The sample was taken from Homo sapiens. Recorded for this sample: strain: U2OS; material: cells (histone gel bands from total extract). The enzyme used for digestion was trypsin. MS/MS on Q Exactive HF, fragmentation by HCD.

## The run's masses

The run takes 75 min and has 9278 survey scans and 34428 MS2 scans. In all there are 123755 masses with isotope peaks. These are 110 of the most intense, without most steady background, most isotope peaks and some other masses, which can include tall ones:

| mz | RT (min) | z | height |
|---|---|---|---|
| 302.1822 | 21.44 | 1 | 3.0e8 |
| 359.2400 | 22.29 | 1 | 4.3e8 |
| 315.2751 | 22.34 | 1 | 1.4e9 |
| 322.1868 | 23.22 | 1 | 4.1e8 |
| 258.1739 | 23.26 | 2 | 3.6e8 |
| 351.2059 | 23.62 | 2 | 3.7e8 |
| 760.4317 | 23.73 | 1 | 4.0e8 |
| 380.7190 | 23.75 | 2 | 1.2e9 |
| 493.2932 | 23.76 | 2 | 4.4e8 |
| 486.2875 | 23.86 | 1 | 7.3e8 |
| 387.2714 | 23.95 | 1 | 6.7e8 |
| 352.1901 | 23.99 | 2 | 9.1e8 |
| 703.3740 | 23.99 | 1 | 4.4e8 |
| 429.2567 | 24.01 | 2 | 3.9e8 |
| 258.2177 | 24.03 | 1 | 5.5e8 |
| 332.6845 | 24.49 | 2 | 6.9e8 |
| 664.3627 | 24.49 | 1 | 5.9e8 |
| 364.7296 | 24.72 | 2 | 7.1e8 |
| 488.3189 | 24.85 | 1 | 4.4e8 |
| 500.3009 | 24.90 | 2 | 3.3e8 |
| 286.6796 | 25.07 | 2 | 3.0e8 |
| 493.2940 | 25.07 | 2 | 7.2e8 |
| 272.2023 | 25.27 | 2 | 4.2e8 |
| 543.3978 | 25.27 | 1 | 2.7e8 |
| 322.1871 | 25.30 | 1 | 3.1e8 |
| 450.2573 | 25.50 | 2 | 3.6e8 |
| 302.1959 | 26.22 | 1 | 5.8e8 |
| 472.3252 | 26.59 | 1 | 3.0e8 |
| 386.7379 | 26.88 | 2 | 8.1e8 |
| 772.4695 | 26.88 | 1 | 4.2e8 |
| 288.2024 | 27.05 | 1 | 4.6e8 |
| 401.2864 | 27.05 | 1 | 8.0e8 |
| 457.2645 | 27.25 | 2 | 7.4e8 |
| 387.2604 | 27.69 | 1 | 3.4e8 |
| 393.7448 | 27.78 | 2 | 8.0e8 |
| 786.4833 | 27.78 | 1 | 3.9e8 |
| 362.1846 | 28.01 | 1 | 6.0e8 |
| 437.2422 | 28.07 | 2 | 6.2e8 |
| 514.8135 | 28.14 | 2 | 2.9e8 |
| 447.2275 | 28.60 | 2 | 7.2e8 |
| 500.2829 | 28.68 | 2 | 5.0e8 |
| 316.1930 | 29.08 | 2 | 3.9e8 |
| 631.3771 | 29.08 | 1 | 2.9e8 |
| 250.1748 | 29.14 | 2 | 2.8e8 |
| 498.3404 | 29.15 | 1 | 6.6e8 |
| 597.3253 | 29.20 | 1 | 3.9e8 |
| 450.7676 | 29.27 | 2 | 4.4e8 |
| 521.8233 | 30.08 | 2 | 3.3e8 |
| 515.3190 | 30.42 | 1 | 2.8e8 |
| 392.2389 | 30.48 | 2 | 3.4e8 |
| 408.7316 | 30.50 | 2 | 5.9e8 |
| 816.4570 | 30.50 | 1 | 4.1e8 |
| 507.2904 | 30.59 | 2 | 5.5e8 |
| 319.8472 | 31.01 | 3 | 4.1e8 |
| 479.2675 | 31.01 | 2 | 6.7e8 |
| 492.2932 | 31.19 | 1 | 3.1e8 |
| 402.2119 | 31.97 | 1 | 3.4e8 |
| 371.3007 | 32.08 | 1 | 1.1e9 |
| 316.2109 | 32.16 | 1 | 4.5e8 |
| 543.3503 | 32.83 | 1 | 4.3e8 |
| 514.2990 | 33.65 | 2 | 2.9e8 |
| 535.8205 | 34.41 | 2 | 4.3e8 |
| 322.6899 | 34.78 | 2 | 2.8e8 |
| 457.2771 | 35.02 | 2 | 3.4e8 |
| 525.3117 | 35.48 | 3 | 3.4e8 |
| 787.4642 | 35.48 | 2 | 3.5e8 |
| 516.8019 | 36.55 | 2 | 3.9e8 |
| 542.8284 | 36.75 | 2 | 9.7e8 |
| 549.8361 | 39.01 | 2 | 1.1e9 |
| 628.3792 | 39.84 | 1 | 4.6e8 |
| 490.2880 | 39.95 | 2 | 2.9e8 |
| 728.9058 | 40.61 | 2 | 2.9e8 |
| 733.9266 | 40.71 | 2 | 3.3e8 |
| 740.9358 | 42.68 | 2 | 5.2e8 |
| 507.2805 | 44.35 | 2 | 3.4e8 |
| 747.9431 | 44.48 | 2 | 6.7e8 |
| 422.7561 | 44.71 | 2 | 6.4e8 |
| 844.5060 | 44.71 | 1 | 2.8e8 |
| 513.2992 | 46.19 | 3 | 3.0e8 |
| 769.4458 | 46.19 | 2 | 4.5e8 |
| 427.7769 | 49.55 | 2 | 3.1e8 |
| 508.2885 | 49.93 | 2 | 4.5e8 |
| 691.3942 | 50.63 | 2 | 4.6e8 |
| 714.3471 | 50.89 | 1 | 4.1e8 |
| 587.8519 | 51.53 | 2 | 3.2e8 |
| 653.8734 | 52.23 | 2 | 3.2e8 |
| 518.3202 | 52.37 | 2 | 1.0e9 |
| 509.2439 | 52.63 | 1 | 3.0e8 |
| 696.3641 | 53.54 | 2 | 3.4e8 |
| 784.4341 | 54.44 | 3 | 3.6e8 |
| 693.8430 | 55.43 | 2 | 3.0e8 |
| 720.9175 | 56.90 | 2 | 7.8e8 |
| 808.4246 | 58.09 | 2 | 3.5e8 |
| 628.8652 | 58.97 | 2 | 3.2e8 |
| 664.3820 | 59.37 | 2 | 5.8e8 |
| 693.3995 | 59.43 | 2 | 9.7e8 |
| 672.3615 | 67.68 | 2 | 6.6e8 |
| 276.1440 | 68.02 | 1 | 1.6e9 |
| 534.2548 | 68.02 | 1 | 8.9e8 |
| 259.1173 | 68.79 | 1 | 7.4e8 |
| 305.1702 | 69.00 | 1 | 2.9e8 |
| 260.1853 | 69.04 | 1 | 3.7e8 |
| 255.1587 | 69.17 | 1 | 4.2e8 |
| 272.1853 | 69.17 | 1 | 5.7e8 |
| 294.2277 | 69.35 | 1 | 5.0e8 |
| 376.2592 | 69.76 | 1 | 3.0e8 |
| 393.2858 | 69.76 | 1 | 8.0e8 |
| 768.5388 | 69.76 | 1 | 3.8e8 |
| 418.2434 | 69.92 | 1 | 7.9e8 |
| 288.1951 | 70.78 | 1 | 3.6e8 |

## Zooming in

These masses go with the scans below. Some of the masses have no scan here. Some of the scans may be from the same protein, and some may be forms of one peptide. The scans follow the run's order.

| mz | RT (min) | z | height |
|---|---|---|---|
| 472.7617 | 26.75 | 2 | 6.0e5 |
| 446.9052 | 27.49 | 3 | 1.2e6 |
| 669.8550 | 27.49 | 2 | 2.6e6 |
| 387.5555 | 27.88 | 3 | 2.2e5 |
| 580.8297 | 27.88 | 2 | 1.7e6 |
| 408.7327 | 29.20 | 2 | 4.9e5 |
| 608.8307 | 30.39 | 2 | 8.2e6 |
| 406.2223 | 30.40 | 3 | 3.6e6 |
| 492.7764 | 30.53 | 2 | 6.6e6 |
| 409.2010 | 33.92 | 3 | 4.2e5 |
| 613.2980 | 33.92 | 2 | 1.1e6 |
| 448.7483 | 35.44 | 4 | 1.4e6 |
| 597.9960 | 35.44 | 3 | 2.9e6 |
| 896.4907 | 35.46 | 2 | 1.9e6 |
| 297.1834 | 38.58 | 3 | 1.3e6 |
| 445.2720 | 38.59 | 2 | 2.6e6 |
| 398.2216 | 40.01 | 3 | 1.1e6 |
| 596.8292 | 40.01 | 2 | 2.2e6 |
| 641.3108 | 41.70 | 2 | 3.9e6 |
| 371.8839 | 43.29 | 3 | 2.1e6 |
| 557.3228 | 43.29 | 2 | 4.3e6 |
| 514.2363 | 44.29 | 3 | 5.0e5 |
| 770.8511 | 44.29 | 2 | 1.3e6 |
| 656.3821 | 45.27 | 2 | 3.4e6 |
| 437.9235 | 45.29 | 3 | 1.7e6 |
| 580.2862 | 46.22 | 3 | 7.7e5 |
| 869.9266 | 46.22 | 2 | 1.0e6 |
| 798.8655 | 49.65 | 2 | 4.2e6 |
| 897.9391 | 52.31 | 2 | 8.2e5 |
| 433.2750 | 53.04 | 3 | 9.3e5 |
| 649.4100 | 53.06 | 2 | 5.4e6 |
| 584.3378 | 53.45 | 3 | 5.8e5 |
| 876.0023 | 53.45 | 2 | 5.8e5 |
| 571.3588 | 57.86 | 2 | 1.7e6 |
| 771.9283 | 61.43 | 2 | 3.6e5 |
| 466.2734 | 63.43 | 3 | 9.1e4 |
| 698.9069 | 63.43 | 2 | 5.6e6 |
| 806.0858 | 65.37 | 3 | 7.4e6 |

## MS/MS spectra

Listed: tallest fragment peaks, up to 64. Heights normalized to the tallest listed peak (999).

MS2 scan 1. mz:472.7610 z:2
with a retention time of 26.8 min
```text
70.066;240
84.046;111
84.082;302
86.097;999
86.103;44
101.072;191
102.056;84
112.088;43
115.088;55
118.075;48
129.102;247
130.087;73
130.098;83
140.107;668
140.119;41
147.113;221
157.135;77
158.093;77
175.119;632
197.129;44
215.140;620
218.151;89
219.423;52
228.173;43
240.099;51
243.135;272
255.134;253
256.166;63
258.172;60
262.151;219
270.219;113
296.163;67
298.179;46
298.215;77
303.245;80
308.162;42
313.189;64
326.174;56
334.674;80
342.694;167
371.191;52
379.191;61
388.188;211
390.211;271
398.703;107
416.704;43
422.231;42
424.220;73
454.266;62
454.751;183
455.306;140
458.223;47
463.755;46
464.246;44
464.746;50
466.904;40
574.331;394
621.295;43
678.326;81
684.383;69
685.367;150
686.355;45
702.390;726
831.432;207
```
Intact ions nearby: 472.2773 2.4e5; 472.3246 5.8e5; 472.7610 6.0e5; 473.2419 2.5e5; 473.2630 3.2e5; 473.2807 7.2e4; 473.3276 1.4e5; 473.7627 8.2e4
Top hit: LEQK[Propionyl]QSR, probability 90%
Protein: UBX domain-containing protein 6 (UBXN6, Q9BZV1)
Peak assignments: E-18 immonium at 84.046, L/I immonium at 86.097, Q immonium at 101.072, E immonium at 102.056, R-17 immonium at 112.088, y1-17 at 158.093, y1 at 175.119, a2 at 215.140, b2 at 243.135, y2 at 262.151, internal-QK[Propionyl] at 313.189, y5-18^2+ at 342.694, b3 at 371.191, y3 at 390.211, precursor-18^2+ at 463.755, precursor-17^2+ at 464.246, precursor-17^2+ M+1 at 464.746, y4 at 574.331, y5-18 at 684.383, y5-17 at 685.367, y5 at 702.390, y6 at 831.432

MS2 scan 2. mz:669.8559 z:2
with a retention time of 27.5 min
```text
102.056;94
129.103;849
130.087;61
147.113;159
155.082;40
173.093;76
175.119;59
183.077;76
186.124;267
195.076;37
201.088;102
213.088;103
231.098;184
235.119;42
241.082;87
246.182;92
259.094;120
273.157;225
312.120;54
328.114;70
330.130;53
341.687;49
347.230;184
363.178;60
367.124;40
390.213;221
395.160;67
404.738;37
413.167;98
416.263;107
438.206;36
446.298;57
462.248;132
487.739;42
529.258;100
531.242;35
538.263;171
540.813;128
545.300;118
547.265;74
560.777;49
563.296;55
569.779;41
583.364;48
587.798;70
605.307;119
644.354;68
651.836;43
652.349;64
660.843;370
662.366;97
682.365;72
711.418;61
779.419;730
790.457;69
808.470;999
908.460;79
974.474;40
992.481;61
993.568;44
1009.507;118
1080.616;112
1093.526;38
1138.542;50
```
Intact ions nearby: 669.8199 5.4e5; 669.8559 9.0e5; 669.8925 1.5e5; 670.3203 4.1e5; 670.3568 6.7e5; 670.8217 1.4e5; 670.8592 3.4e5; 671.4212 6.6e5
Top hit: EESGKPGAHVTVK, probability 99%
Protein: Heterogeneous nuclear ribonucleoproteins A2/B1 (HNRNPA2B1, P22626)
Peak assignments: a1 at 102.056, y1-18 at 129.103, y1-17 at 130.087, y1 at 147.113, internal-PG at 155.082, internal-GK at 186.124, a2 at 231.098, b2-18 at 241.082, y2 at 246.182, b2 at 259.094, internal-SGK at 273.157, b3-18 at 328.114, y3 at 347.230, internal-PGAH at 363.178, y8^2+ at 404.738, b9-18^2+ at 438.206, y4 at 446.298, internal-PGAHV at 462.248, b10-18^2+ at 487.739, b5 at 531.242, b11-18^2+ at 538.263, y11^2+ at 540.813, b11^2+ at 547.265, internal-PGAHVT at 563.296, y5 at 583.364, b12-18^2+ at 587.798, precursor-18^2+ at 660.843, y7 at 711.418, y8-18 at 790.457, y8 at 808.470, b10-18 at 974.474, b10 at 992.481, y11 at 1080.616, b11 at 1093.526

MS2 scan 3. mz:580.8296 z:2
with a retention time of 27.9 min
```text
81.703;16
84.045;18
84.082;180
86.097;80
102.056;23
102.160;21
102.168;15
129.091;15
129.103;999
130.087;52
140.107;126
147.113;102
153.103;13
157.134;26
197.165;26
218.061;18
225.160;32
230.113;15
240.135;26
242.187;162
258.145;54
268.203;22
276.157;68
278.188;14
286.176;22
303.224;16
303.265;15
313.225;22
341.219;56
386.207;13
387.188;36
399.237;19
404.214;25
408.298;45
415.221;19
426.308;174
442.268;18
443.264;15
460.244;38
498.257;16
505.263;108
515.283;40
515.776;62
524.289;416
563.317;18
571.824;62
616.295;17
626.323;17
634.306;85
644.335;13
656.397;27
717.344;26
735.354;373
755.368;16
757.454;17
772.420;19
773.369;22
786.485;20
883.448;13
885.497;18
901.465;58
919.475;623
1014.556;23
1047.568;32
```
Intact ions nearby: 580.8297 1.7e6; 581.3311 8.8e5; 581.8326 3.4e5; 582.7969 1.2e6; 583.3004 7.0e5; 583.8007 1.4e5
Top hit: LKK[Propionyl]TETQEK, probability 90%
Protein: Thymosin beta-10 (TMSB10, P63313) (or a close relative)
Peak assignments: E-18 immonium at 84.045, K-17 immonium at 84.082, L/I immonium at 86.097, E immonium at 102.056, y1-18 at 129.103, y1-17 at 130.087, y1 at 147.113, b2-17 at 225.160, internal-TQ at 230.113, b2 at 242.187, y2-18 at 258.145, y2 at 276.157, internal-K[Propionyl]T at 286.176, internal-KK[Propionyl] at 313.225, y3-18 at 386.207, y3-17 at 387.188, y3 at 404.214, b3-18 at 408.298, internal-K[Propionyl]TE at 415.221, b3 at 426.308, y7^2+ at 460.244, y4 at 505.263, y8-18^2+ at 515.283, y8-17^2+ at 515.776, y8^2+ at 524.289, precursor-18^2+ at 571.824, y5-18 at 616.295, y5 at 634.306, b5 at 656.397, y6-18 at 717.344, y6 at 735.354, b6 at 757.454, b7 at 885.497, y7-18 at 901.465, y7 at 919.475, b8 at 1014.556, y8 at 1047.568

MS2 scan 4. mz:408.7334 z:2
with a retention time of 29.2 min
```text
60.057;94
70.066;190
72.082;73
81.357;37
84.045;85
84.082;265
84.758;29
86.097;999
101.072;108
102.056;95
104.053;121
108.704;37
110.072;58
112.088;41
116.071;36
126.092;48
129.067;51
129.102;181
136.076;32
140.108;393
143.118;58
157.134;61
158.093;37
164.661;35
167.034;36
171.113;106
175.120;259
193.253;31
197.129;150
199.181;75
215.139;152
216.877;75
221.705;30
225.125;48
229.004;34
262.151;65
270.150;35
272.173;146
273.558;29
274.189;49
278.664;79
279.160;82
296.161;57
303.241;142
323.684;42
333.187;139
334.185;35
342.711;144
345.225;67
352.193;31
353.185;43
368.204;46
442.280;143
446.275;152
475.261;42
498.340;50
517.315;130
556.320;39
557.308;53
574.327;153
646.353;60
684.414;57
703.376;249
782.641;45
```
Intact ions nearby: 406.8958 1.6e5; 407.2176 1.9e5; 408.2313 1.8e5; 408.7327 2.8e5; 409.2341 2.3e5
Top hit: LEQLASR, probability 90%
Peak assignments: E-18 immonium at 84.045, L/I immonium at 86.097, Q immonium at 101.072, E immonium at 102.056, R-17 immonium at 112.088, y1-17 at 158.093, y1 at 175.120, a2 at 215.139, b2-18 at 225.125, y2 at 262.151, y5-18^2+ at 278.664, y5-17^2+ at 279.160, y3 at 333.187, y6^2+ at 352.193, b3-18 at 353.185, y4 at 446.275, y5-18 at 556.320, y5-17 at 557.308, y5 at 574.327, y6 at 703.376

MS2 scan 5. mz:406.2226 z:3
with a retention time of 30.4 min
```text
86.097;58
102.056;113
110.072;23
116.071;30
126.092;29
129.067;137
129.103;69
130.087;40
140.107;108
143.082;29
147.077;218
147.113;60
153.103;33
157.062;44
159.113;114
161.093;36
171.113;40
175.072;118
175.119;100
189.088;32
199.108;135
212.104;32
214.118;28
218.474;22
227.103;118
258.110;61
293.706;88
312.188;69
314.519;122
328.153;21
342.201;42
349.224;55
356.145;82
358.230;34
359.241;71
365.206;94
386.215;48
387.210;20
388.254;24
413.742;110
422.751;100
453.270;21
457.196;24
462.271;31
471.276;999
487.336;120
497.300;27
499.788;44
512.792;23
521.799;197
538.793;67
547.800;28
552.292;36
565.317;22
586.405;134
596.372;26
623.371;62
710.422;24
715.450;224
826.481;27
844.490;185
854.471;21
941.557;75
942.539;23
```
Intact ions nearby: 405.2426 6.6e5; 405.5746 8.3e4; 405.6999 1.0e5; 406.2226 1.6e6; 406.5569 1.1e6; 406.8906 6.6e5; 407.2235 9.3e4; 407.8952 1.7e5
Top hit: SSTPEEVKK[Propionyl]R, probability 85%; or something unlisted, probability 15%
Protein: Cofilin-1 (CFL1, P23528)
Peak assignments: E immonium at 102.056, a2 at 147.077, b2-18 at 157.062, internal-ST-28 at 161.093, internal-TP-28 at 171.113, b2 at 175.072, y1 at 175.119, internal-ST at 189.088, internal-TP at 199.108, internal-PE at 227.103, b3-18 at 258.110, y4^2+ at 293.706, y7^3+ at 314.519, internal-TPE at 328.153, y5-18^2+ at 349.224, internal-PEE at 356.145, y5^2+ at 358.230, y2 at 359.241, y6-18^2+ at 413.742, y6^2+ at 422.751, internal-TPEE at 457.196, y7-18^2+ at 462.271, y7^2+ at 471.276, y3 at 487.336, y8-18^2+ at 512.792, y8^2+ at 521.799, y9^2+ at 565.317, y4 at 586.405, y5 at 715.450, y6-18 at 826.481, y6 at 844.490

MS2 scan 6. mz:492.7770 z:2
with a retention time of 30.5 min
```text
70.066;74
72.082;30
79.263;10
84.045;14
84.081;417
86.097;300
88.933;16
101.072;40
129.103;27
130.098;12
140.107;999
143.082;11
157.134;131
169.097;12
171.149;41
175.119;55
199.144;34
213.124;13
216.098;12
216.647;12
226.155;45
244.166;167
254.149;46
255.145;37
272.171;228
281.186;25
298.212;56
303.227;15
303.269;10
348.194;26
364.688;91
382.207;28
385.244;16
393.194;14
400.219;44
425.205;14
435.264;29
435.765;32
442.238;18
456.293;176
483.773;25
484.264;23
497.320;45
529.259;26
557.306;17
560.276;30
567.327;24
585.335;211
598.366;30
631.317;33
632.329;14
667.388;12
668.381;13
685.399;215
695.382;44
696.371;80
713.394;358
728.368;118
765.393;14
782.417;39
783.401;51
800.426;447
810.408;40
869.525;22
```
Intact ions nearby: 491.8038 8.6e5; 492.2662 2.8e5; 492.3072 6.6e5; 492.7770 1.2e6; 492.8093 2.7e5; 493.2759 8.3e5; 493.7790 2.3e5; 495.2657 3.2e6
Top hit: K[Propionyl]SQEK[Propionyl]PR, probability 85%; or something unlisted, probability 15%
Protein: Aspartate--tRNA ligase, cytoplasmic (DARS1, P14868)
Peak assignments: P immonium at 70.066, E-18 immonium at 84.045, Q immonium at 101.072, a1 at 157.134, y1 at 175.119, internal-SQ at 216.098, a2 at 244.166, b2-18 at 254.149, y2-17 at 255.145, y2 at 272.171, b5-18^2+ at 348.194, b3-18 at 382.207, b3 at 400.219, y3 at 456.293, precursor-18^2+ at 483.773, precursor-17^2+ at 484.264, b4 at 529.259, y4-18 at 567.327, y4 at 585.335, y5-17 at 696.371, y6-18 at 782.417, y6-17 at 783.401, y6 at 800.426

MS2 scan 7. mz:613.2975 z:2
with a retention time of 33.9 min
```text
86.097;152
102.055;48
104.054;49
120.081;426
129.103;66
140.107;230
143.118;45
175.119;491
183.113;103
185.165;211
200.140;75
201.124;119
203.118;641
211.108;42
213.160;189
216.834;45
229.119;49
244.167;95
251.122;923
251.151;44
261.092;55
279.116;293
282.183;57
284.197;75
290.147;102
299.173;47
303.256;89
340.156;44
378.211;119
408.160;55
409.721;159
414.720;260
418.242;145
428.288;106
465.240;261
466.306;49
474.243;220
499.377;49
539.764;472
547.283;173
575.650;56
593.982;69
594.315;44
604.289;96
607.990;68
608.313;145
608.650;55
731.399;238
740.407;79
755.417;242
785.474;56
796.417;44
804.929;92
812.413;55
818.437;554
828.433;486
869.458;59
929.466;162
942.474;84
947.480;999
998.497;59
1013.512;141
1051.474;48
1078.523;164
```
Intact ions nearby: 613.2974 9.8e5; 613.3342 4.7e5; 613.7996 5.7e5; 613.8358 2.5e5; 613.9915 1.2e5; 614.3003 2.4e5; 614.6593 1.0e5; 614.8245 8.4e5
Top hit: FMESK[Propionyl]EKDR, probability 90%
Protein: Squalene synthase (FDFT1, P37268)
Peak assignments: E immonium at 102.055, M immonium at 104.054, F immonium at 120.081, y1 at 175.119, a2 at 251.122, internal-ME at 261.092, b2 at 279.116, y2 at 290.147, b5^2+ at 340.156, b3 at 408.160, y6^2+ at 409.721, y3 at 418.242, y7-18^2+ at 465.240, y7^2+ at 474.243, y8^2+ at 539.764, y4 at 547.283, precursor-18^2+ at 604.289, y5 at 731.399, y6 at 818.437, y7-18 at 929.466, y7 at 947.480, b8 at 1051.474, y8 at 1078.523

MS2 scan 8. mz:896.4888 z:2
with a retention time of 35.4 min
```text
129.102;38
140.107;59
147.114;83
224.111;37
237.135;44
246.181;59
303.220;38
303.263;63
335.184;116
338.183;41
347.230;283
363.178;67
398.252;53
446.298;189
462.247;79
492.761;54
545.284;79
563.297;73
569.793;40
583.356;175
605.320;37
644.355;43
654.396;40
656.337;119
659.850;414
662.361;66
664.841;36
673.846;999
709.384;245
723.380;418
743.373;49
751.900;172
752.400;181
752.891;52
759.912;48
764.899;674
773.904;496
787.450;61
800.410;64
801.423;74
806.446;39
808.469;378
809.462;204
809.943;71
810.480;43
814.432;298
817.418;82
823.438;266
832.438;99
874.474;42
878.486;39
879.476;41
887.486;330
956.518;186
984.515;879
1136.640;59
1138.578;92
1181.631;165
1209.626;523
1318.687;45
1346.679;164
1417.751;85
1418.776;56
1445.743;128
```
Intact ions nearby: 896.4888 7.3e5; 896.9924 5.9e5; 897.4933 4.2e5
Against scan 2, this peptide measures about 453.27 Da heavier. Shared peaks include scan 2's y1, y2, y3, y4, y5 and y8. Moved by the same mass, divided by the ion's charge: scan 2's b5 to 984.515 (b9 here), b10 to 1445.743 (b14 here), b11^2+ to 773.904 (b15^2+ here).
Top hit: AVAREESGK[Propionyl]PGAHVTVK, probability 90%
Protein: Heterogeneous nuclear ribonucleoproteins A2/B1 (HNRNPA2B1, P22626)
Peak assignments: y1-18 at 129.102, y1 at 147.114, internal-HV at 237.135, y2 at 246.181, internal-HVT at 338.183, y3 at 347.230, internal-PGAH at 363.178, b4 at 398.252, y4 at 446.298, internal-PGAHV at 462.247, b9^2+ at 492.761, internal-PGAHVT at 563.297, b11^2+ at 569.793, y5 at 583.356, b12^2+ at 605.320, y6 at 654.396, b6 at 656.337, b13-18^2+ at 664.841, b13^2+ at 673.846, b14^2+ at 723.380, b7 at 743.373, b15-18^2+ at 764.899, b15^2+ at 773.904, y8 at 808.469, b16-18^2+ at 814.432, b16^2+ at 823.438, precursor-18^2+ at 887.486, a9 at 956.518, b9 at 984.515, y11 at 1136.640, b11 at 1138.578, a12 at 1181.631, b12 at 1209.626, a13 at 1318.687, b13 at 1346.679, a14 at 1417.751, b14 at 1445.743

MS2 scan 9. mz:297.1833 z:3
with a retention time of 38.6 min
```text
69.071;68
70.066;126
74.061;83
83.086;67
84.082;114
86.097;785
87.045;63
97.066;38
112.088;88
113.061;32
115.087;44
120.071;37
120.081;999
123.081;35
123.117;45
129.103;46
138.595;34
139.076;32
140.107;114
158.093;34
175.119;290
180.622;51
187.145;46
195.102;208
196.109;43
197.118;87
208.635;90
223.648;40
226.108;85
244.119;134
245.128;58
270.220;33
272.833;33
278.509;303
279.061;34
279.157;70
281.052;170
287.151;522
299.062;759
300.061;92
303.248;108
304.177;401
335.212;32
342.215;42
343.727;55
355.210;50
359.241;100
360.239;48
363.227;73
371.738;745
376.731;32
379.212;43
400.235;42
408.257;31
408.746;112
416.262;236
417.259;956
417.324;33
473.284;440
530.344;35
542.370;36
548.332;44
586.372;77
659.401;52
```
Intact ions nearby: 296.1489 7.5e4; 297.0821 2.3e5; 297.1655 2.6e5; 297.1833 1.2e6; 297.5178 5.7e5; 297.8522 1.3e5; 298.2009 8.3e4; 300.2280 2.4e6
Top hit: FRIGGK[Propionyl]R, probability 90%
Protein: Squalene synthase (FDFT1, P37268)
Peak assignments: L/I immonium at 86.097, R-17 immonium at 112.088, F immonium at 120.081, y1-17 at 158.093, y1 at 175.119, y3^2+ at 208.635, b2-17 at 287.151, b2 at 304.177, y2-17 at 342.215, y2 at 359.241, y6-17^2+ at 363.227, y6^2+ at 371.738, b3-17 at 400.235, y3 at 416.262, b3 at 417.259, y4 at 473.284, y5 at 586.372

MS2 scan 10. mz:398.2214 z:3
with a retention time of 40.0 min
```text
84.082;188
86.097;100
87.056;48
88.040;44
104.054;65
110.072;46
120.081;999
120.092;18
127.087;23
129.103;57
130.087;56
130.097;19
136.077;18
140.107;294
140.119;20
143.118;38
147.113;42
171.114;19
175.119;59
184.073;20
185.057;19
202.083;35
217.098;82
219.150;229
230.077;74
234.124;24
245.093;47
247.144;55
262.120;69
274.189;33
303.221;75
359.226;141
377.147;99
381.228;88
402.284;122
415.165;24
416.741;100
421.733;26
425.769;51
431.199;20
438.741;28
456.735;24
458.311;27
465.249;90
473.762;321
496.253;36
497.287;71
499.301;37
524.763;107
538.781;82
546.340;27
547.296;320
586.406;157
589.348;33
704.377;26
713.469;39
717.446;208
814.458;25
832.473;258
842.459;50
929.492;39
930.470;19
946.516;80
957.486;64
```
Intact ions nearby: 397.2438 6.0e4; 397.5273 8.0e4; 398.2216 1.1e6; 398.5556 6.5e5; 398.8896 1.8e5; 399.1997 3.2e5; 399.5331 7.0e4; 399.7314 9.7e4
Top hit: VFNDMK[Propionyl]VRK, probability 90%
Protein: Cofilin-1 (CFL1, P23528) (or a close relative)
Peak assignments: K-17 immonium at 84.082, N immonium at 87.056, D immonium at 88.040, M immonium at 104.054, F immonium at 120.081, y1-18 at 129.103, y1-17 at 130.087, y1 at 147.113, internal-ND-28 at 202.083, a2 at 219.150, internal-ND at 230.077, internal-FN-28 at 234.124, b2 at 247.144, internal-FN at 262.120, y5^2+ at 359.226, internal-FND at 377.147, y3 at 402.284, y6^2+ at 416.741, internal-DMK[Propionyl] at 431.199, y7-17^2+ at 465.249, y7^2+ at 473.762, y8-17^2+ at 538.781, y8^2+ at 547.296, y4 at 586.406, y5 at 717.446, y6-18 at 814.458, y6 at 832.473, y7-17 at 929.492, y7 at 946.516

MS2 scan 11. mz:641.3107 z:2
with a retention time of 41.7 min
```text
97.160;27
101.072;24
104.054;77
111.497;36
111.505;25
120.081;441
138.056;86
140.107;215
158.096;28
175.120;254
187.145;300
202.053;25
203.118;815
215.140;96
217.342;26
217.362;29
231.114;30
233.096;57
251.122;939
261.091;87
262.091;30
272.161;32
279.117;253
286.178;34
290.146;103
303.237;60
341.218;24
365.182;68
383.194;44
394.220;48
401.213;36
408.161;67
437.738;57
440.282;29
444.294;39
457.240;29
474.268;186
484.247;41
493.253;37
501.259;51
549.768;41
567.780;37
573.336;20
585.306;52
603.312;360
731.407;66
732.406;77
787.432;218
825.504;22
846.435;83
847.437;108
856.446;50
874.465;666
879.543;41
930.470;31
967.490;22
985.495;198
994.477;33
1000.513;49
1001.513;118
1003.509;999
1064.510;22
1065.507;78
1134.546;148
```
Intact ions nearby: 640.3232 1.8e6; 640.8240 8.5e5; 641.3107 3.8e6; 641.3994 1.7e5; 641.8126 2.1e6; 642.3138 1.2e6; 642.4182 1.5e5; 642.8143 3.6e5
Relative to scan 7, this peptide measures about 56.03 Da heavier. The peaks in common include scan 7's b2, b3, y1 and y2. Shifted by that mass, divided by the ion's charge: that scan's y3 to 474.268, y4 to 603.312, y5 to 787.432, y6 to 874.465, y6^2+ to 437.738.
Top hit: FMESK[Propionyl]EK[Propionyl]DR, probability 90%
Protein: Squalene synthase (FDFT1, P37268)
Peak assignments: M immonium at 104.054, F immonium at 120.081, y1 at 175.120, internal-ME-28 at 233.096, a2 at 251.122, internal-ME at 261.091, internal-SK[Propionyl] at 272.161, b2 at 279.117, y2 at 290.146, y5^2+ at 394.220, b3 at 408.161, y6^2+ at 437.738, y3-17 at 457.240, y3 at 474.268, y7-18^2+ at 493.253, y8^2+ at 567.780, y4-18 at 585.306, y4 at 603.312, y5 at 787.432, y6-18 at 856.446, y6 at 874.465, y7-18 at 985.495, y7 at 1003.509, y8 at 1134.546

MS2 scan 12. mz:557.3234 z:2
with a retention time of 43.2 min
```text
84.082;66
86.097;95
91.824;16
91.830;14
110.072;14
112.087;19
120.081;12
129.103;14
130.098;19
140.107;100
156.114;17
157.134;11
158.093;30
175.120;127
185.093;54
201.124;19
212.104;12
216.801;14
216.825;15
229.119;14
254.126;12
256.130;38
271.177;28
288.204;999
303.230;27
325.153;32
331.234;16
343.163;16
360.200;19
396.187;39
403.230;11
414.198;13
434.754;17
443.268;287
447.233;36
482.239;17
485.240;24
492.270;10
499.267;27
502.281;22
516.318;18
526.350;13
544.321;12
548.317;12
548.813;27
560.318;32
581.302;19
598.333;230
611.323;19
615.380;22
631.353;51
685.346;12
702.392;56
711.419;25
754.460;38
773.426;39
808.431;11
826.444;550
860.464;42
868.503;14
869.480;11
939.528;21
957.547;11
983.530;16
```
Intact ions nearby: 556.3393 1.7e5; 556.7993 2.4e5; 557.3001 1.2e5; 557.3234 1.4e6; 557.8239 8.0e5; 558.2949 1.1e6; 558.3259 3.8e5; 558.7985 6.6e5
Top hit: LDNRVIDLR, probability 99%
Protein: Aspartate--tRNA ligase, cytoplasmic (DARS1, P14868)
Peak assignments: L/I immonium at 86.097, R-17 immonium at 112.087, y1-17 at 158.093, y1 at 175.120, a2 at 201.124, b2 at 229.119, y2-17 at 271.177, y2 at 288.204, b3-18 at 325.153, b3 at 343.163, y3 at 403.230, y7-17^2+ at 434.754, y7^2+ at 443.268, b4-17 at 482.239, y8-17^2+ at 492.270, b4 at 499.267, y4 at 516.318, precursor-18^2+ at 548.317, precursor-17^2+ at 548.813, b5-17 at 581.302, b5 at 598.333, y5 at 615.380, b6 at 711.419, y6-17 at 754.460, b7-18 at 808.431, b7 at 826.444, y7-17 at 868.503, b8 at 939.528, y8-17 at 983.530

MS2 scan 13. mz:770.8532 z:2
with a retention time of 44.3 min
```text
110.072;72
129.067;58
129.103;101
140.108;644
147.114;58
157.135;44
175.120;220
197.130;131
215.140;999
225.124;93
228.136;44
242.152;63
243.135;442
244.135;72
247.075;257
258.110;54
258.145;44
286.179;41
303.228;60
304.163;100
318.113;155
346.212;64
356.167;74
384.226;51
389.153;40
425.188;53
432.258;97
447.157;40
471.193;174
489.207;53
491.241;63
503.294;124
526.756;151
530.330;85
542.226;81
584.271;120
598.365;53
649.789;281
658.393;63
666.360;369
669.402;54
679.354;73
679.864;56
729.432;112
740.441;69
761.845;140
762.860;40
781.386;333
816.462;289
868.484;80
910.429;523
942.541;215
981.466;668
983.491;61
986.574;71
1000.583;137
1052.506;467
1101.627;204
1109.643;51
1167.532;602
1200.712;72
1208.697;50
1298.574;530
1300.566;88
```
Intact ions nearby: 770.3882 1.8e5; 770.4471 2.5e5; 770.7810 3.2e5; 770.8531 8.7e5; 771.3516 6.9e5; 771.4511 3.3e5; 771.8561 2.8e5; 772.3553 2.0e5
Top hit: EIMDAAEDYAKER, probability 99%
Protein: Aspartate--tRNA ligase, cytoplasmic (DARS1, P14868)
Peak assignments: y1 at 175.120, a2 at 215.140, b2-18 at 225.124, b2 at 243.135, internal-MD at 247.075, internal-DAA at 258.110, internal-KE at 258.145, y2 at 304.163, internal-MDA at 318.113, b3-18 at 356.167, internal-MDAA at 389.153, y3 at 432.258, b4-18 at 471.193, b4 at 489.207, y8^2+ at 491.241, y4 at 503.294, y9^2+ at 526.756, b5-18 at 542.226, y10^2+ at 584.271, y11^2+ at 649.789, y5 at 666.360, precursor-18^2+ at 761.845, y6 at 781.386, y7 at 910.429, y8 at 981.466, y9 at 1052.506, y10 at 1167.532, y11 at 1298.574

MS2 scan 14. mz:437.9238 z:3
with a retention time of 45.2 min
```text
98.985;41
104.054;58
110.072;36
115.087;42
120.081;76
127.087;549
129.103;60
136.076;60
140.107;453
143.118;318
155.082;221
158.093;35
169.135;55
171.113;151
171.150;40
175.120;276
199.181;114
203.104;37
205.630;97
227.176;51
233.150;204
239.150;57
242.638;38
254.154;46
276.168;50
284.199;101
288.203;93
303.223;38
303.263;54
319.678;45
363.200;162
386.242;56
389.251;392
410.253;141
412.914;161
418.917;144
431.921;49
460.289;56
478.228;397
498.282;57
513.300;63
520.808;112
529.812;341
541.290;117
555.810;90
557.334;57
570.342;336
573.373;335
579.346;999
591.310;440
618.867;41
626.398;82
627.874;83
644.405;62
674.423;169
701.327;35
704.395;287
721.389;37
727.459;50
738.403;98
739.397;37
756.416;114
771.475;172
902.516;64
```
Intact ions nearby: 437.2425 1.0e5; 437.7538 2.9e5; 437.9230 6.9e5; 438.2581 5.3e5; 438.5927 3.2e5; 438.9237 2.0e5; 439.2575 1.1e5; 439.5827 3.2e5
Top hit: GPVRMPTK[Propionyl]TLR, probability 90%
Protein: Small ribosomal subunit protein uS10 (RPS20, P60866)
Peak assignments: M immonium at 104.054, a2 at 127.087, b2 at 155.082, y1-17 at 158.093, y1 at 175.120, b4^2+ at 205.630, b3 at 254.154, y2 at 288.203, b6^2+ at 319.678, y6^2+ at 386.242, y3 at 389.251, b4 at 410.253, y10^3+ at 418.917, precursor-18^3+ at 431.921, a5 at 513.300, y8-18^2+ at 520.808, y8^2+ at 529.812, b5 at 541.290, y9-18^2+ at 570.342, y4 at 573.373, y9^2+ at 579.346, y10-18^2+ at 618.867, y10^2+ at 627.874, y5 at 674.423, b7-18 at 721.389, b7 at 739.397, y6 at 771.475, y7 at 902.516

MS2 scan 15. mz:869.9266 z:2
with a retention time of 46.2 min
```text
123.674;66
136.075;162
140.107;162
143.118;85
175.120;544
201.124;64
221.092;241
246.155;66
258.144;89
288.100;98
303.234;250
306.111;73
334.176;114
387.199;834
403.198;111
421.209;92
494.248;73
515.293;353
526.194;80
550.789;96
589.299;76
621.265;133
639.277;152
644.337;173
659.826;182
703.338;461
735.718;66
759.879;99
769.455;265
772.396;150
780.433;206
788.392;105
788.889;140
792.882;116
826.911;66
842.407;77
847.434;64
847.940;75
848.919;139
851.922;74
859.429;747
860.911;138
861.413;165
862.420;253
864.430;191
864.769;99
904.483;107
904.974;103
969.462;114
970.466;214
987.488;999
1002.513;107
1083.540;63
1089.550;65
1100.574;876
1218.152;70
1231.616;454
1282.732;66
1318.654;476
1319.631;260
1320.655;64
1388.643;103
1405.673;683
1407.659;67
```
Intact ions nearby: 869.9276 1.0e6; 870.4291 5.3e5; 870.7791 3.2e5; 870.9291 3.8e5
Top hit: YGISSMIQSQEKPDR, probability 99%
Protein: Aspartate--tRNA ligase, cytoplasmic (DARS1, P14868)
Peak assignments: Y immonium at 136.075, y1 at 175.120, internal-IS at 201.124, b2 at 221.092, internal-EK at 258.144, internal-SSM-18 at 288.100, internal-SSM at 306.111, b3 at 334.176, y3 at 387.199, b4-18 at 403.198, b4 at 421.209, y8^2+ at 494.248, y4 at 515.293, y9^2+ at 550.789, b6-18 at 621.265, b6 at 639.277, y5 at 644.337, y11^2+ at 659.826, y12^2+ at 703.338, y13^2+ at 759.879, y6 at 772.396, y14^2+ at 788.392, y14^2+ M+1 at 788.889, y7-17 at 842.407, y7 at 859.429, precursor-18^2+ at 860.911, precursor-17^2+ at 861.413, b8-18 at 862.420, y8-17 at 970.466, y8 at 987.488, y9-17 at 1083.540, y9 at 1100.574, y10 at 1231.616, y11 at 1318.654, y12-17 at 1388.643, y12 at 1405.673

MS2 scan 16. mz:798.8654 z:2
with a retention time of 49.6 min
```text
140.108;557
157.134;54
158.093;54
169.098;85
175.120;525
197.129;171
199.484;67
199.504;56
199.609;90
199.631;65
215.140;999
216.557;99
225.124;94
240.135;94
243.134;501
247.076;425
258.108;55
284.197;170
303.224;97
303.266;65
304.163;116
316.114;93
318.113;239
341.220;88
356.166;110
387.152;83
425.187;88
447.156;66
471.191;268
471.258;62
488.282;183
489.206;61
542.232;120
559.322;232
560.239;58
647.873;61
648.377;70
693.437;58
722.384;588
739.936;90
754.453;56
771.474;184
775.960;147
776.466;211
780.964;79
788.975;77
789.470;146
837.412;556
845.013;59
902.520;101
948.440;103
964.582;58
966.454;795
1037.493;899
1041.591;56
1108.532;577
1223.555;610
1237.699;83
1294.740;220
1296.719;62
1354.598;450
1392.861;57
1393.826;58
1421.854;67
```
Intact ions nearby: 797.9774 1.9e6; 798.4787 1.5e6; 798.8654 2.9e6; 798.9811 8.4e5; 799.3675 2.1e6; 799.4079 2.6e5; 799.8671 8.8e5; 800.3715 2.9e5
Compared with scan 13, the neutral mass is about 56.02 Da heavier. Recurring here: that scan's b2, b4, y1 and y2. Shifted by that mass: scan 13's y3 to 488.282, y4 to 559.322, y5 to 722.384, y6 to 837.412, y7 to 966.454.
Top hit: EIMDAAEDYAK[Propionyl]ER, probability 90%
Protein: Aspartate--tRNA ligase, cytoplasmic (DARS1, P14868)
Peak assignments: y1-17 at 158.093, y1 at 175.120, a2 at 215.140, b2-18 at 225.124, b2 at 243.134, internal-MD at 247.076, internal-DAA at 258.108, y2 at 304.163, internal-AED at 316.114, internal-MDA at 318.113, b3-18 at 356.166, internal-DAAE at 387.152, b4-18 at 471.191, y3-17 at 471.258, y3 at 488.282, b4 at 489.206, b5-18 at 542.232, y4 at 559.322, b5 at 560.239, y5 at 722.384, y6 at 837.412, y7-18 at 948.440, y7 at 966.454, y8 at 1037.493, y9 at 1108.532, y10 at 1223.555, y11 at 1354.598

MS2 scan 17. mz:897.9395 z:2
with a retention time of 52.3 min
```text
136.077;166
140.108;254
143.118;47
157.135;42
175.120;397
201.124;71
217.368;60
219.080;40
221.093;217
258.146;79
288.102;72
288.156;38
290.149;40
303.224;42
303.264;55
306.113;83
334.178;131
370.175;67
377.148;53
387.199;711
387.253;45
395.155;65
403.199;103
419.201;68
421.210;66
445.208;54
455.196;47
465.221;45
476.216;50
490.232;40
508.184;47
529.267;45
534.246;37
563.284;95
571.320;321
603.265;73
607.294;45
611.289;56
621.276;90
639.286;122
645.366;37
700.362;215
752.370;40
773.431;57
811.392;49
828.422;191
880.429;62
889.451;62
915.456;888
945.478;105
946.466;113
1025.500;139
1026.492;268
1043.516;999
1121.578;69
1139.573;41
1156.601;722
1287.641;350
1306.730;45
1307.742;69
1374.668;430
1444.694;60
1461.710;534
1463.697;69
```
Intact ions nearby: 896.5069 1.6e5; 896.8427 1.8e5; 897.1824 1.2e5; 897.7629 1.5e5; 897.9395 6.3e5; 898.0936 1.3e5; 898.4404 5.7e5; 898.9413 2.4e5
Compared with scan 15, the neutral mass is about 56.03 Da heavier. Shared peaks include scan 15's b2, b3, b4, b6, y1 and y3. Moved by the same mass: that scan's y4 to 571.320, y5 to 700.362, y6 to 828.422, y7 to 915.456, y8 to 1043.516.
Top hit: YGISSMIQSQEK[Propionyl]PDR, probability 90%
Protein: Aspartate--tRNA ligase, cytoplasmic (DARS1, P14868)
Peak assignments: Y immonium at 136.077, y1 at 175.120, internal-IS at 201.124, internal-SM at 219.080, b2 at 221.093, internal-GIS at 258.146, internal-SSM-18 at 288.102, internal-ISS at 288.156, y2 at 290.149, internal-SSM at 306.113, b3 at 334.178, y3-17 at 370.175, y3 at 387.199, b4-18 at 403.199, b4 at 421.210, b5-18 at 490.232, internal-SQEK[Propionyl] at 529.267, y4 at 571.320, a6 at 611.289, b6-18 at 621.276, b6 at 639.286, y5 at 700.362, b7 at 752.370, y6-17 at 811.392, y6 at 828.422, b8 at 880.429, y7 at 915.456, y8-18 at 1025.500, y8-17 at 1026.492, y8 at 1043.516, y9-17 at 1139.573, y9 at 1156.601, y10 at 1287.641, y11 at 1374.668, y12-17 at 1444.694, y12 at 1461.710

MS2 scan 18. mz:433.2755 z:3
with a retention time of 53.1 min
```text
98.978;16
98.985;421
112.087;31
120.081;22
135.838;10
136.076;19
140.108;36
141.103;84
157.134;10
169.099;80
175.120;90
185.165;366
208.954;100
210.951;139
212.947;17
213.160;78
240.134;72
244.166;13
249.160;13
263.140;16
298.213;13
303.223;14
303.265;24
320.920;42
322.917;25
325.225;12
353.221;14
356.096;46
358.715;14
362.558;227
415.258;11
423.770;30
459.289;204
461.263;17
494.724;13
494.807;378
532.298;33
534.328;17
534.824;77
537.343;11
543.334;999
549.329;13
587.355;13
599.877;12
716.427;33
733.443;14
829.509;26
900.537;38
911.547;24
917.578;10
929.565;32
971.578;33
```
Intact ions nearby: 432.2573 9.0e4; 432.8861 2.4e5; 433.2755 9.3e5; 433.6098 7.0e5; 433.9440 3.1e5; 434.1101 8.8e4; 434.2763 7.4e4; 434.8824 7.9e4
Top hit: VIPAALK[Propionyl]AFRR, probability 90%
Protein: Haloacid dehalogenase-like hydrolase domain-containing 5 (HDHD5, Q9BXW7)
Peak assignments: R-17 immonium at 112.087, F immonium at 120.081, internal-PA-28 at 141.103, internal-PA at 169.099, y1 at 175.120, a2 at 185.165, b2 at 213.160, internal-PAA at 240.134, internal-LK[Propionyl] at 298.213, internal-IPAA at 353.221, y5-17^2+ at 358.715, y9^3+ at 362.558, y6-17^2+ at 415.258, y6^2+ at 423.770, y7^2+ at 459.289, y3-17 at 461.263, y8^2+ at 494.807, y4-17 at 532.298, y9-17^2+ at 534.824, internal-PAALK[Propionyl] at 537.343, y9^2+ at 543.334, y4 at 549.329, y10^2+ at 599.877, y5-17 at 716.427, y5 at 733.443, y6-17 at 829.509, y7-17 at 900.537, y7 at 917.578, y8-17 at 971.578

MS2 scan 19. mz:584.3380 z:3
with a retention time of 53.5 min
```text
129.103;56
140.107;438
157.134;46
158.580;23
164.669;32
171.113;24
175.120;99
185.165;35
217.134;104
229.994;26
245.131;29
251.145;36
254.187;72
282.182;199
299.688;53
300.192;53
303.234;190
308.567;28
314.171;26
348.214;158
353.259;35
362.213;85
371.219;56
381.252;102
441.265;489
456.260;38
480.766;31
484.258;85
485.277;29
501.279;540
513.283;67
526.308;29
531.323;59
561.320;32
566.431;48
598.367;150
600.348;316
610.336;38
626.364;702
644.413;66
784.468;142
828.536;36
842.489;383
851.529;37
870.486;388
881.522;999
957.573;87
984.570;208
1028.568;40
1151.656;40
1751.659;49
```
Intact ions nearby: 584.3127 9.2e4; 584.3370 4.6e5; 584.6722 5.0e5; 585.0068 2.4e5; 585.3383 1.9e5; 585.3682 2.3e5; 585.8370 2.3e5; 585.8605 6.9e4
Top hit: LRGEGLPFPK[Propionyl]VPTQR, probability 90%
Protein: DnaJ homolog subfamily B member 5 (DNAJB5, O75953)
Peak assignments: internal-GL at 171.113, y1 at 175.120, internal-PF-28 at 217.134, internal-PF at 245.131, y4^2+ at 251.145, internal-PK[Propionyl]-28 at 254.187, internal-PK[Propionyl] at 282.182, b7^2+ at 362.213, internal-PK[Propionyl]V at 381.252, y7^2+ at 441.265, b4 at 456.260, y4 at 501.279, b5 at 513.283, a6 at 598.367, y5 at 600.348, b6 at 626.364, y6 at 784.468, a8 at 842.489, b8 at 870.486, y7 at 881.522, b10 at 1151.656

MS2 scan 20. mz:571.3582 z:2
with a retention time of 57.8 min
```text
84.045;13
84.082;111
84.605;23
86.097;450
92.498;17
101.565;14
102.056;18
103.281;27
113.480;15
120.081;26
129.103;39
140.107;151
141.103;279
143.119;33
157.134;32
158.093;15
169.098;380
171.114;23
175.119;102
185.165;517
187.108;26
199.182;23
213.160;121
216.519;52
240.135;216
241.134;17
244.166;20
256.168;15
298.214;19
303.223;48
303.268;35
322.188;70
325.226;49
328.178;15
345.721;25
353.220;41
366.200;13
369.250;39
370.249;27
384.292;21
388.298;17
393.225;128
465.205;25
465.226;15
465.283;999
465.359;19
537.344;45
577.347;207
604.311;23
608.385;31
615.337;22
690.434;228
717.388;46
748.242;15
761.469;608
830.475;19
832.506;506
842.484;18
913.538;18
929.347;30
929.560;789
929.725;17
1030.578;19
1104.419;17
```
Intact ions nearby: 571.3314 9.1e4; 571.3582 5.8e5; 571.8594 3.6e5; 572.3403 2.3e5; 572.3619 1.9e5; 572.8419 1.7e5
Compared with scan 18, the neutral mass is about 156.10 Da lighter. The peaks in common include that scan's b2 and y1. Shifted by that mass, divided by the ion's charge: scan 18's y4 to 393.225 (y3 here), y5 to 577.347 (y4 here), y6^2+ to 345.721 (y5^2+ here), y7 to 761.469 (y6 here), y9^2+ to 465.283 (y8^2+ here).
Top hit: VIPAALK[Propionyl]AFR, probability 90%
Protein: Haloacid dehalogenase-like hydrolase domain-containing 5 (HDHD5, Q9BXW7)
Peak assignments: L/I immonium at 86.097, F immonium at 120.081, internal-PA-28 at 141.103, y1-17 at 158.093, internal-PA at 169.098, y1 at 175.119, a2 at 185.165, b2 at 213.160, internal-PAA at 240.135, internal-K[Propionyl]A at 256.168, internal-LK[Propionyl] at 298.214, y2 at 322.188, y5^2+ at 345.721, internal-IPAA at 353.220, internal-ALK[Propionyl] at 369.250, y3 at 393.225, y8^2+ at 465.283, internal-PAALK[Propionyl] at 537.344, y4 at 577.347, y5 at 690.434, y6 at 761.469, y7 at 832.506, y8 at 929.560

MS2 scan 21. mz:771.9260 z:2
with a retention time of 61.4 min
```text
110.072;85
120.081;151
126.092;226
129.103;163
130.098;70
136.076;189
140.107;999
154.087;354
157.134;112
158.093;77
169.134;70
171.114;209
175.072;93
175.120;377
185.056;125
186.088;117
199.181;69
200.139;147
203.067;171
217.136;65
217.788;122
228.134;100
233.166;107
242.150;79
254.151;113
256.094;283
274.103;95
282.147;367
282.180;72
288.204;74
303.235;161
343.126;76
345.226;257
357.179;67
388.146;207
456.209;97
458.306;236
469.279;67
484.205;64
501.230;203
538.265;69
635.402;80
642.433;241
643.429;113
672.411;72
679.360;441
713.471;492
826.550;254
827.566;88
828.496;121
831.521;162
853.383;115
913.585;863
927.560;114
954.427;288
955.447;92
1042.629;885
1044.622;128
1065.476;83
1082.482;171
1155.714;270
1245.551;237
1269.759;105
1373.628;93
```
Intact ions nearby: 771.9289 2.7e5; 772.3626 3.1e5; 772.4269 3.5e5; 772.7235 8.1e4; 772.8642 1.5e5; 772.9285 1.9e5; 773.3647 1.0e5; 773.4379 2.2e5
Top hit: DSANLESLAK[Propionyl]LGIR, probability 90%
Protein: Dual specificity protein phosphatase 9 (DUSP9, Q99956)
Peak assignments: y1-17 at 158.093, internal-LG at 171.114, a2 at 175.072, y1 at 175.120, b2-18 at 185.056, internal-AN at 186.088, internal-NL-28 at 200.139, b2 at 203.067, internal-NL at 228.134, b3-18 at 256.094, b3 at 274.103, y2 at 288.204, y3 at 345.226, internal-NLE at 357.179, b4 at 388.146, y4 at 458.306, b5-17 at 484.205, b5 at 501.230, y5 at 642.433, y6 at 713.471, y7 at 826.550, y8 at 913.585, y9 at 1042.629, y10 at 1155.714, y11 at 1269.759

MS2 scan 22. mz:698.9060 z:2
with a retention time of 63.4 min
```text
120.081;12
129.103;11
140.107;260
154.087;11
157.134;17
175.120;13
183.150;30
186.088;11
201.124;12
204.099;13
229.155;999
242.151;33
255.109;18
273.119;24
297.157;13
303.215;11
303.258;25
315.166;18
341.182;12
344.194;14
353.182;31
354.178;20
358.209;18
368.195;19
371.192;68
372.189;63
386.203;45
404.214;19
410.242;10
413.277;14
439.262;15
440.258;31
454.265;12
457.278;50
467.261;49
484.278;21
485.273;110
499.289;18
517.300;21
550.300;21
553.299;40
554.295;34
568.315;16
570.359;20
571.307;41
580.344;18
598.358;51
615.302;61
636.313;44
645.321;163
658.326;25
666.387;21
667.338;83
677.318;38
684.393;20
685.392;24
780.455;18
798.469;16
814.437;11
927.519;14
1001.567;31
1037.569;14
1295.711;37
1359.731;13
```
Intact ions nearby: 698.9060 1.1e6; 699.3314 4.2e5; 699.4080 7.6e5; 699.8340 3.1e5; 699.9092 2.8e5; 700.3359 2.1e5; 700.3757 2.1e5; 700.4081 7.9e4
Top hit: LGGSAVISLEGK[Propionyl]PL, probability 90%
Protein: Cofilin-1 (CFL1, P23528)
Peak assignments: internal-IS at 201.124, y2 at 229.155, internal-GK[Propionyl] at 242.151, internal-GGSA at 273.119, b4-18 at 297.157, b4 at 315.166, internal-EGK[Propionyl]-18 at 353.182, a5 at 358.209, b5-18 at 368.195, internal-EGK[Propionyl] at 371.192, b5 at 386.203, y3 at 413.277, a6 at 457.278, b6-18 at 467.261, internal-LEGK[Propionyl] at 484.278, b6 at 485.273, a7 at 570.359, b7-18 at 580.344, b7 at 598.358, b8 at 685.392, b9-18 at 780.455, b9 at 798.469, b10 at 927.519

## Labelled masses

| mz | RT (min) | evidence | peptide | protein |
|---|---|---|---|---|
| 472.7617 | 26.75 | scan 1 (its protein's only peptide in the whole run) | LEQK[Propionyl]QSR | UBXN6 (rests on one peptide) |
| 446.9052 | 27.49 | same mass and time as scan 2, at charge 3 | EESGKPGAHVTVK | HNRNPA2B1 |
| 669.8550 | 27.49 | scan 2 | EESGKPGAHVTVK | HNRNPA2B1 |
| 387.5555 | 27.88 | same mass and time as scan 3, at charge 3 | LKK[Propionyl]TETQEK | TMSB10 (or a close relative) |
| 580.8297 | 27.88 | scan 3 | LKK[Propionyl]TETQEK | TMSB10 (or a close relative) |
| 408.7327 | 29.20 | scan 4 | LEQLASR | - |
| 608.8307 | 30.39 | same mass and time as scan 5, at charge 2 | SSTPEEVKK[Propionyl]R | CFL1 |
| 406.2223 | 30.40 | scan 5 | SSTPEEVKK[Propionyl]R | CFL1 |
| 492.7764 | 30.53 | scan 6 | K[Propionyl]SQEK[Propionyl]PR | DARS1 |
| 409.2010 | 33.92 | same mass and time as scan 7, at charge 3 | FMESK[Propionyl]EKDR | FDFT1 |
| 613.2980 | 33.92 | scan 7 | FMESK[Propionyl]EKDR | FDFT1 |
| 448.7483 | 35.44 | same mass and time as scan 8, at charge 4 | AVAREESGK[Propionyl]PGAHVTVK | HNRNPA2B1 |
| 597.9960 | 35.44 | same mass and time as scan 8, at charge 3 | AVAREESGK[Propionyl]PGAHVTVK | HNRNPA2B1 |
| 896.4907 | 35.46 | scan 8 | AVAREESGK[Propionyl]PGAHVTVK | HNRNPA2B1 |
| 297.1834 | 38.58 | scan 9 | FRIGGK[Propionyl]R | FDFT1 |
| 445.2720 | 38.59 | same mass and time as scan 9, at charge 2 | FRIGGK[Propionyl]R | FDFT1 |
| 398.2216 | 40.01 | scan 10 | VFNDMK[Propionyl]VRK | CFL1 (or a close relative) |
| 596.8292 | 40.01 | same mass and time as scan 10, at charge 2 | VFNDMK[Propionyl]VRK | CFL1 (or a close relative) |
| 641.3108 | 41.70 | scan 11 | FMESK[Propionyl]EK[Propionyl]DR | FDFT1 |
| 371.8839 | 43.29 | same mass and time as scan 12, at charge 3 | LDNRVIDLR | DARS1 |
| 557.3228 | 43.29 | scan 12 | LDNRVIDLR | DARS1 |
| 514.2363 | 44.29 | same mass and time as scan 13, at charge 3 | EIMDAAEDYAKER | DARS1 |
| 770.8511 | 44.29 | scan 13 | EIMDAAEDYAKER | DARS1 |
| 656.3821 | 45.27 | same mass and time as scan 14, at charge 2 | GPVRMPTK[Propionyl]TLR | RPS20 |
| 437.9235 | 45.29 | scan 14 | GPVRMPTK[Propionyl]TLR | RPS20 |
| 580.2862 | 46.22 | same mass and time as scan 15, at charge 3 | YGISSMIQSQEKPDR | DARS1 |
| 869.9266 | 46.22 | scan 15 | YGISSMIQSQEKPDR | DARS1 |
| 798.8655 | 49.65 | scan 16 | EIMDAAEDYAK[Propionyl]ER | DARS1 |
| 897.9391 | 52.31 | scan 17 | YGISSMIQSQEK[Propionyl]PDR | DARS1 |
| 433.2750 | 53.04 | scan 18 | VIPAALK[Propionyl]AFRR | HDHD5 |
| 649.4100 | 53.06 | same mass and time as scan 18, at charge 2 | VIPAALK[Propionyl]AFRR | HDHD5 |
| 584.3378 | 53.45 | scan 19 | LRGEGLPFPK[Propionyl]VPTQR | DNAJB5 |
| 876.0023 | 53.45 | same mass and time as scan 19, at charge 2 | LRGEGLPFPK[Propionyl]VPTQR | DNAJB5 |
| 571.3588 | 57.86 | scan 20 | VIPAALK[Propionyl]AFR | HDHD5 |
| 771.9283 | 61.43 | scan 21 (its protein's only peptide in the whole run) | DSANLESLAK[Propionyl]LGIR | DUSP9 (rests on one peptide) |
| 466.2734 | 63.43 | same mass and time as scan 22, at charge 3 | LGGSAVISLEGK[Propionyl]PL | CFL1 |
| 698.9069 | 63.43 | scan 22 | LGGSAVISLEGK[Propionyl]PL | CFL1 |
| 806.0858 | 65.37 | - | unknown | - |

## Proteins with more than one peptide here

- Scans 2 and 8: 2 peptides of Heterogeneous nuclear ribonucleoproteins A2/B1 (HNRNPA2B1, P22626). These scans cover residues 96-112 of its 353 residues.
- Scans 5, 10 and 22: 3 peptides of Cofilin-1 (CFL1, P23528). These scans cover residues 14-32 and 153-166 of its 166 residues. 1 of the peptides could also come from a close relative.
- Scans 6, 12, 13, 15, 16 and 17: 4 peptides of Aspartate--tRNA ligase, cytoplasmic (DARS1, P14868). These scans cover residues 9-43 and 180-188 of its 501 residues.
- Scans 7, 9 and 11: 2 peptides of Squalene synthase (FDFT1, P37268). These scans cover residues 19-25 and 111-119 of its 417 residues.
- Scans 18 and 20: 2 peptides of Haloacid dehalogenase-like hydrolase domain-containing 5 (HDHD5, Q9BXW7). These scans cover residues 63-73 of its 423 residues.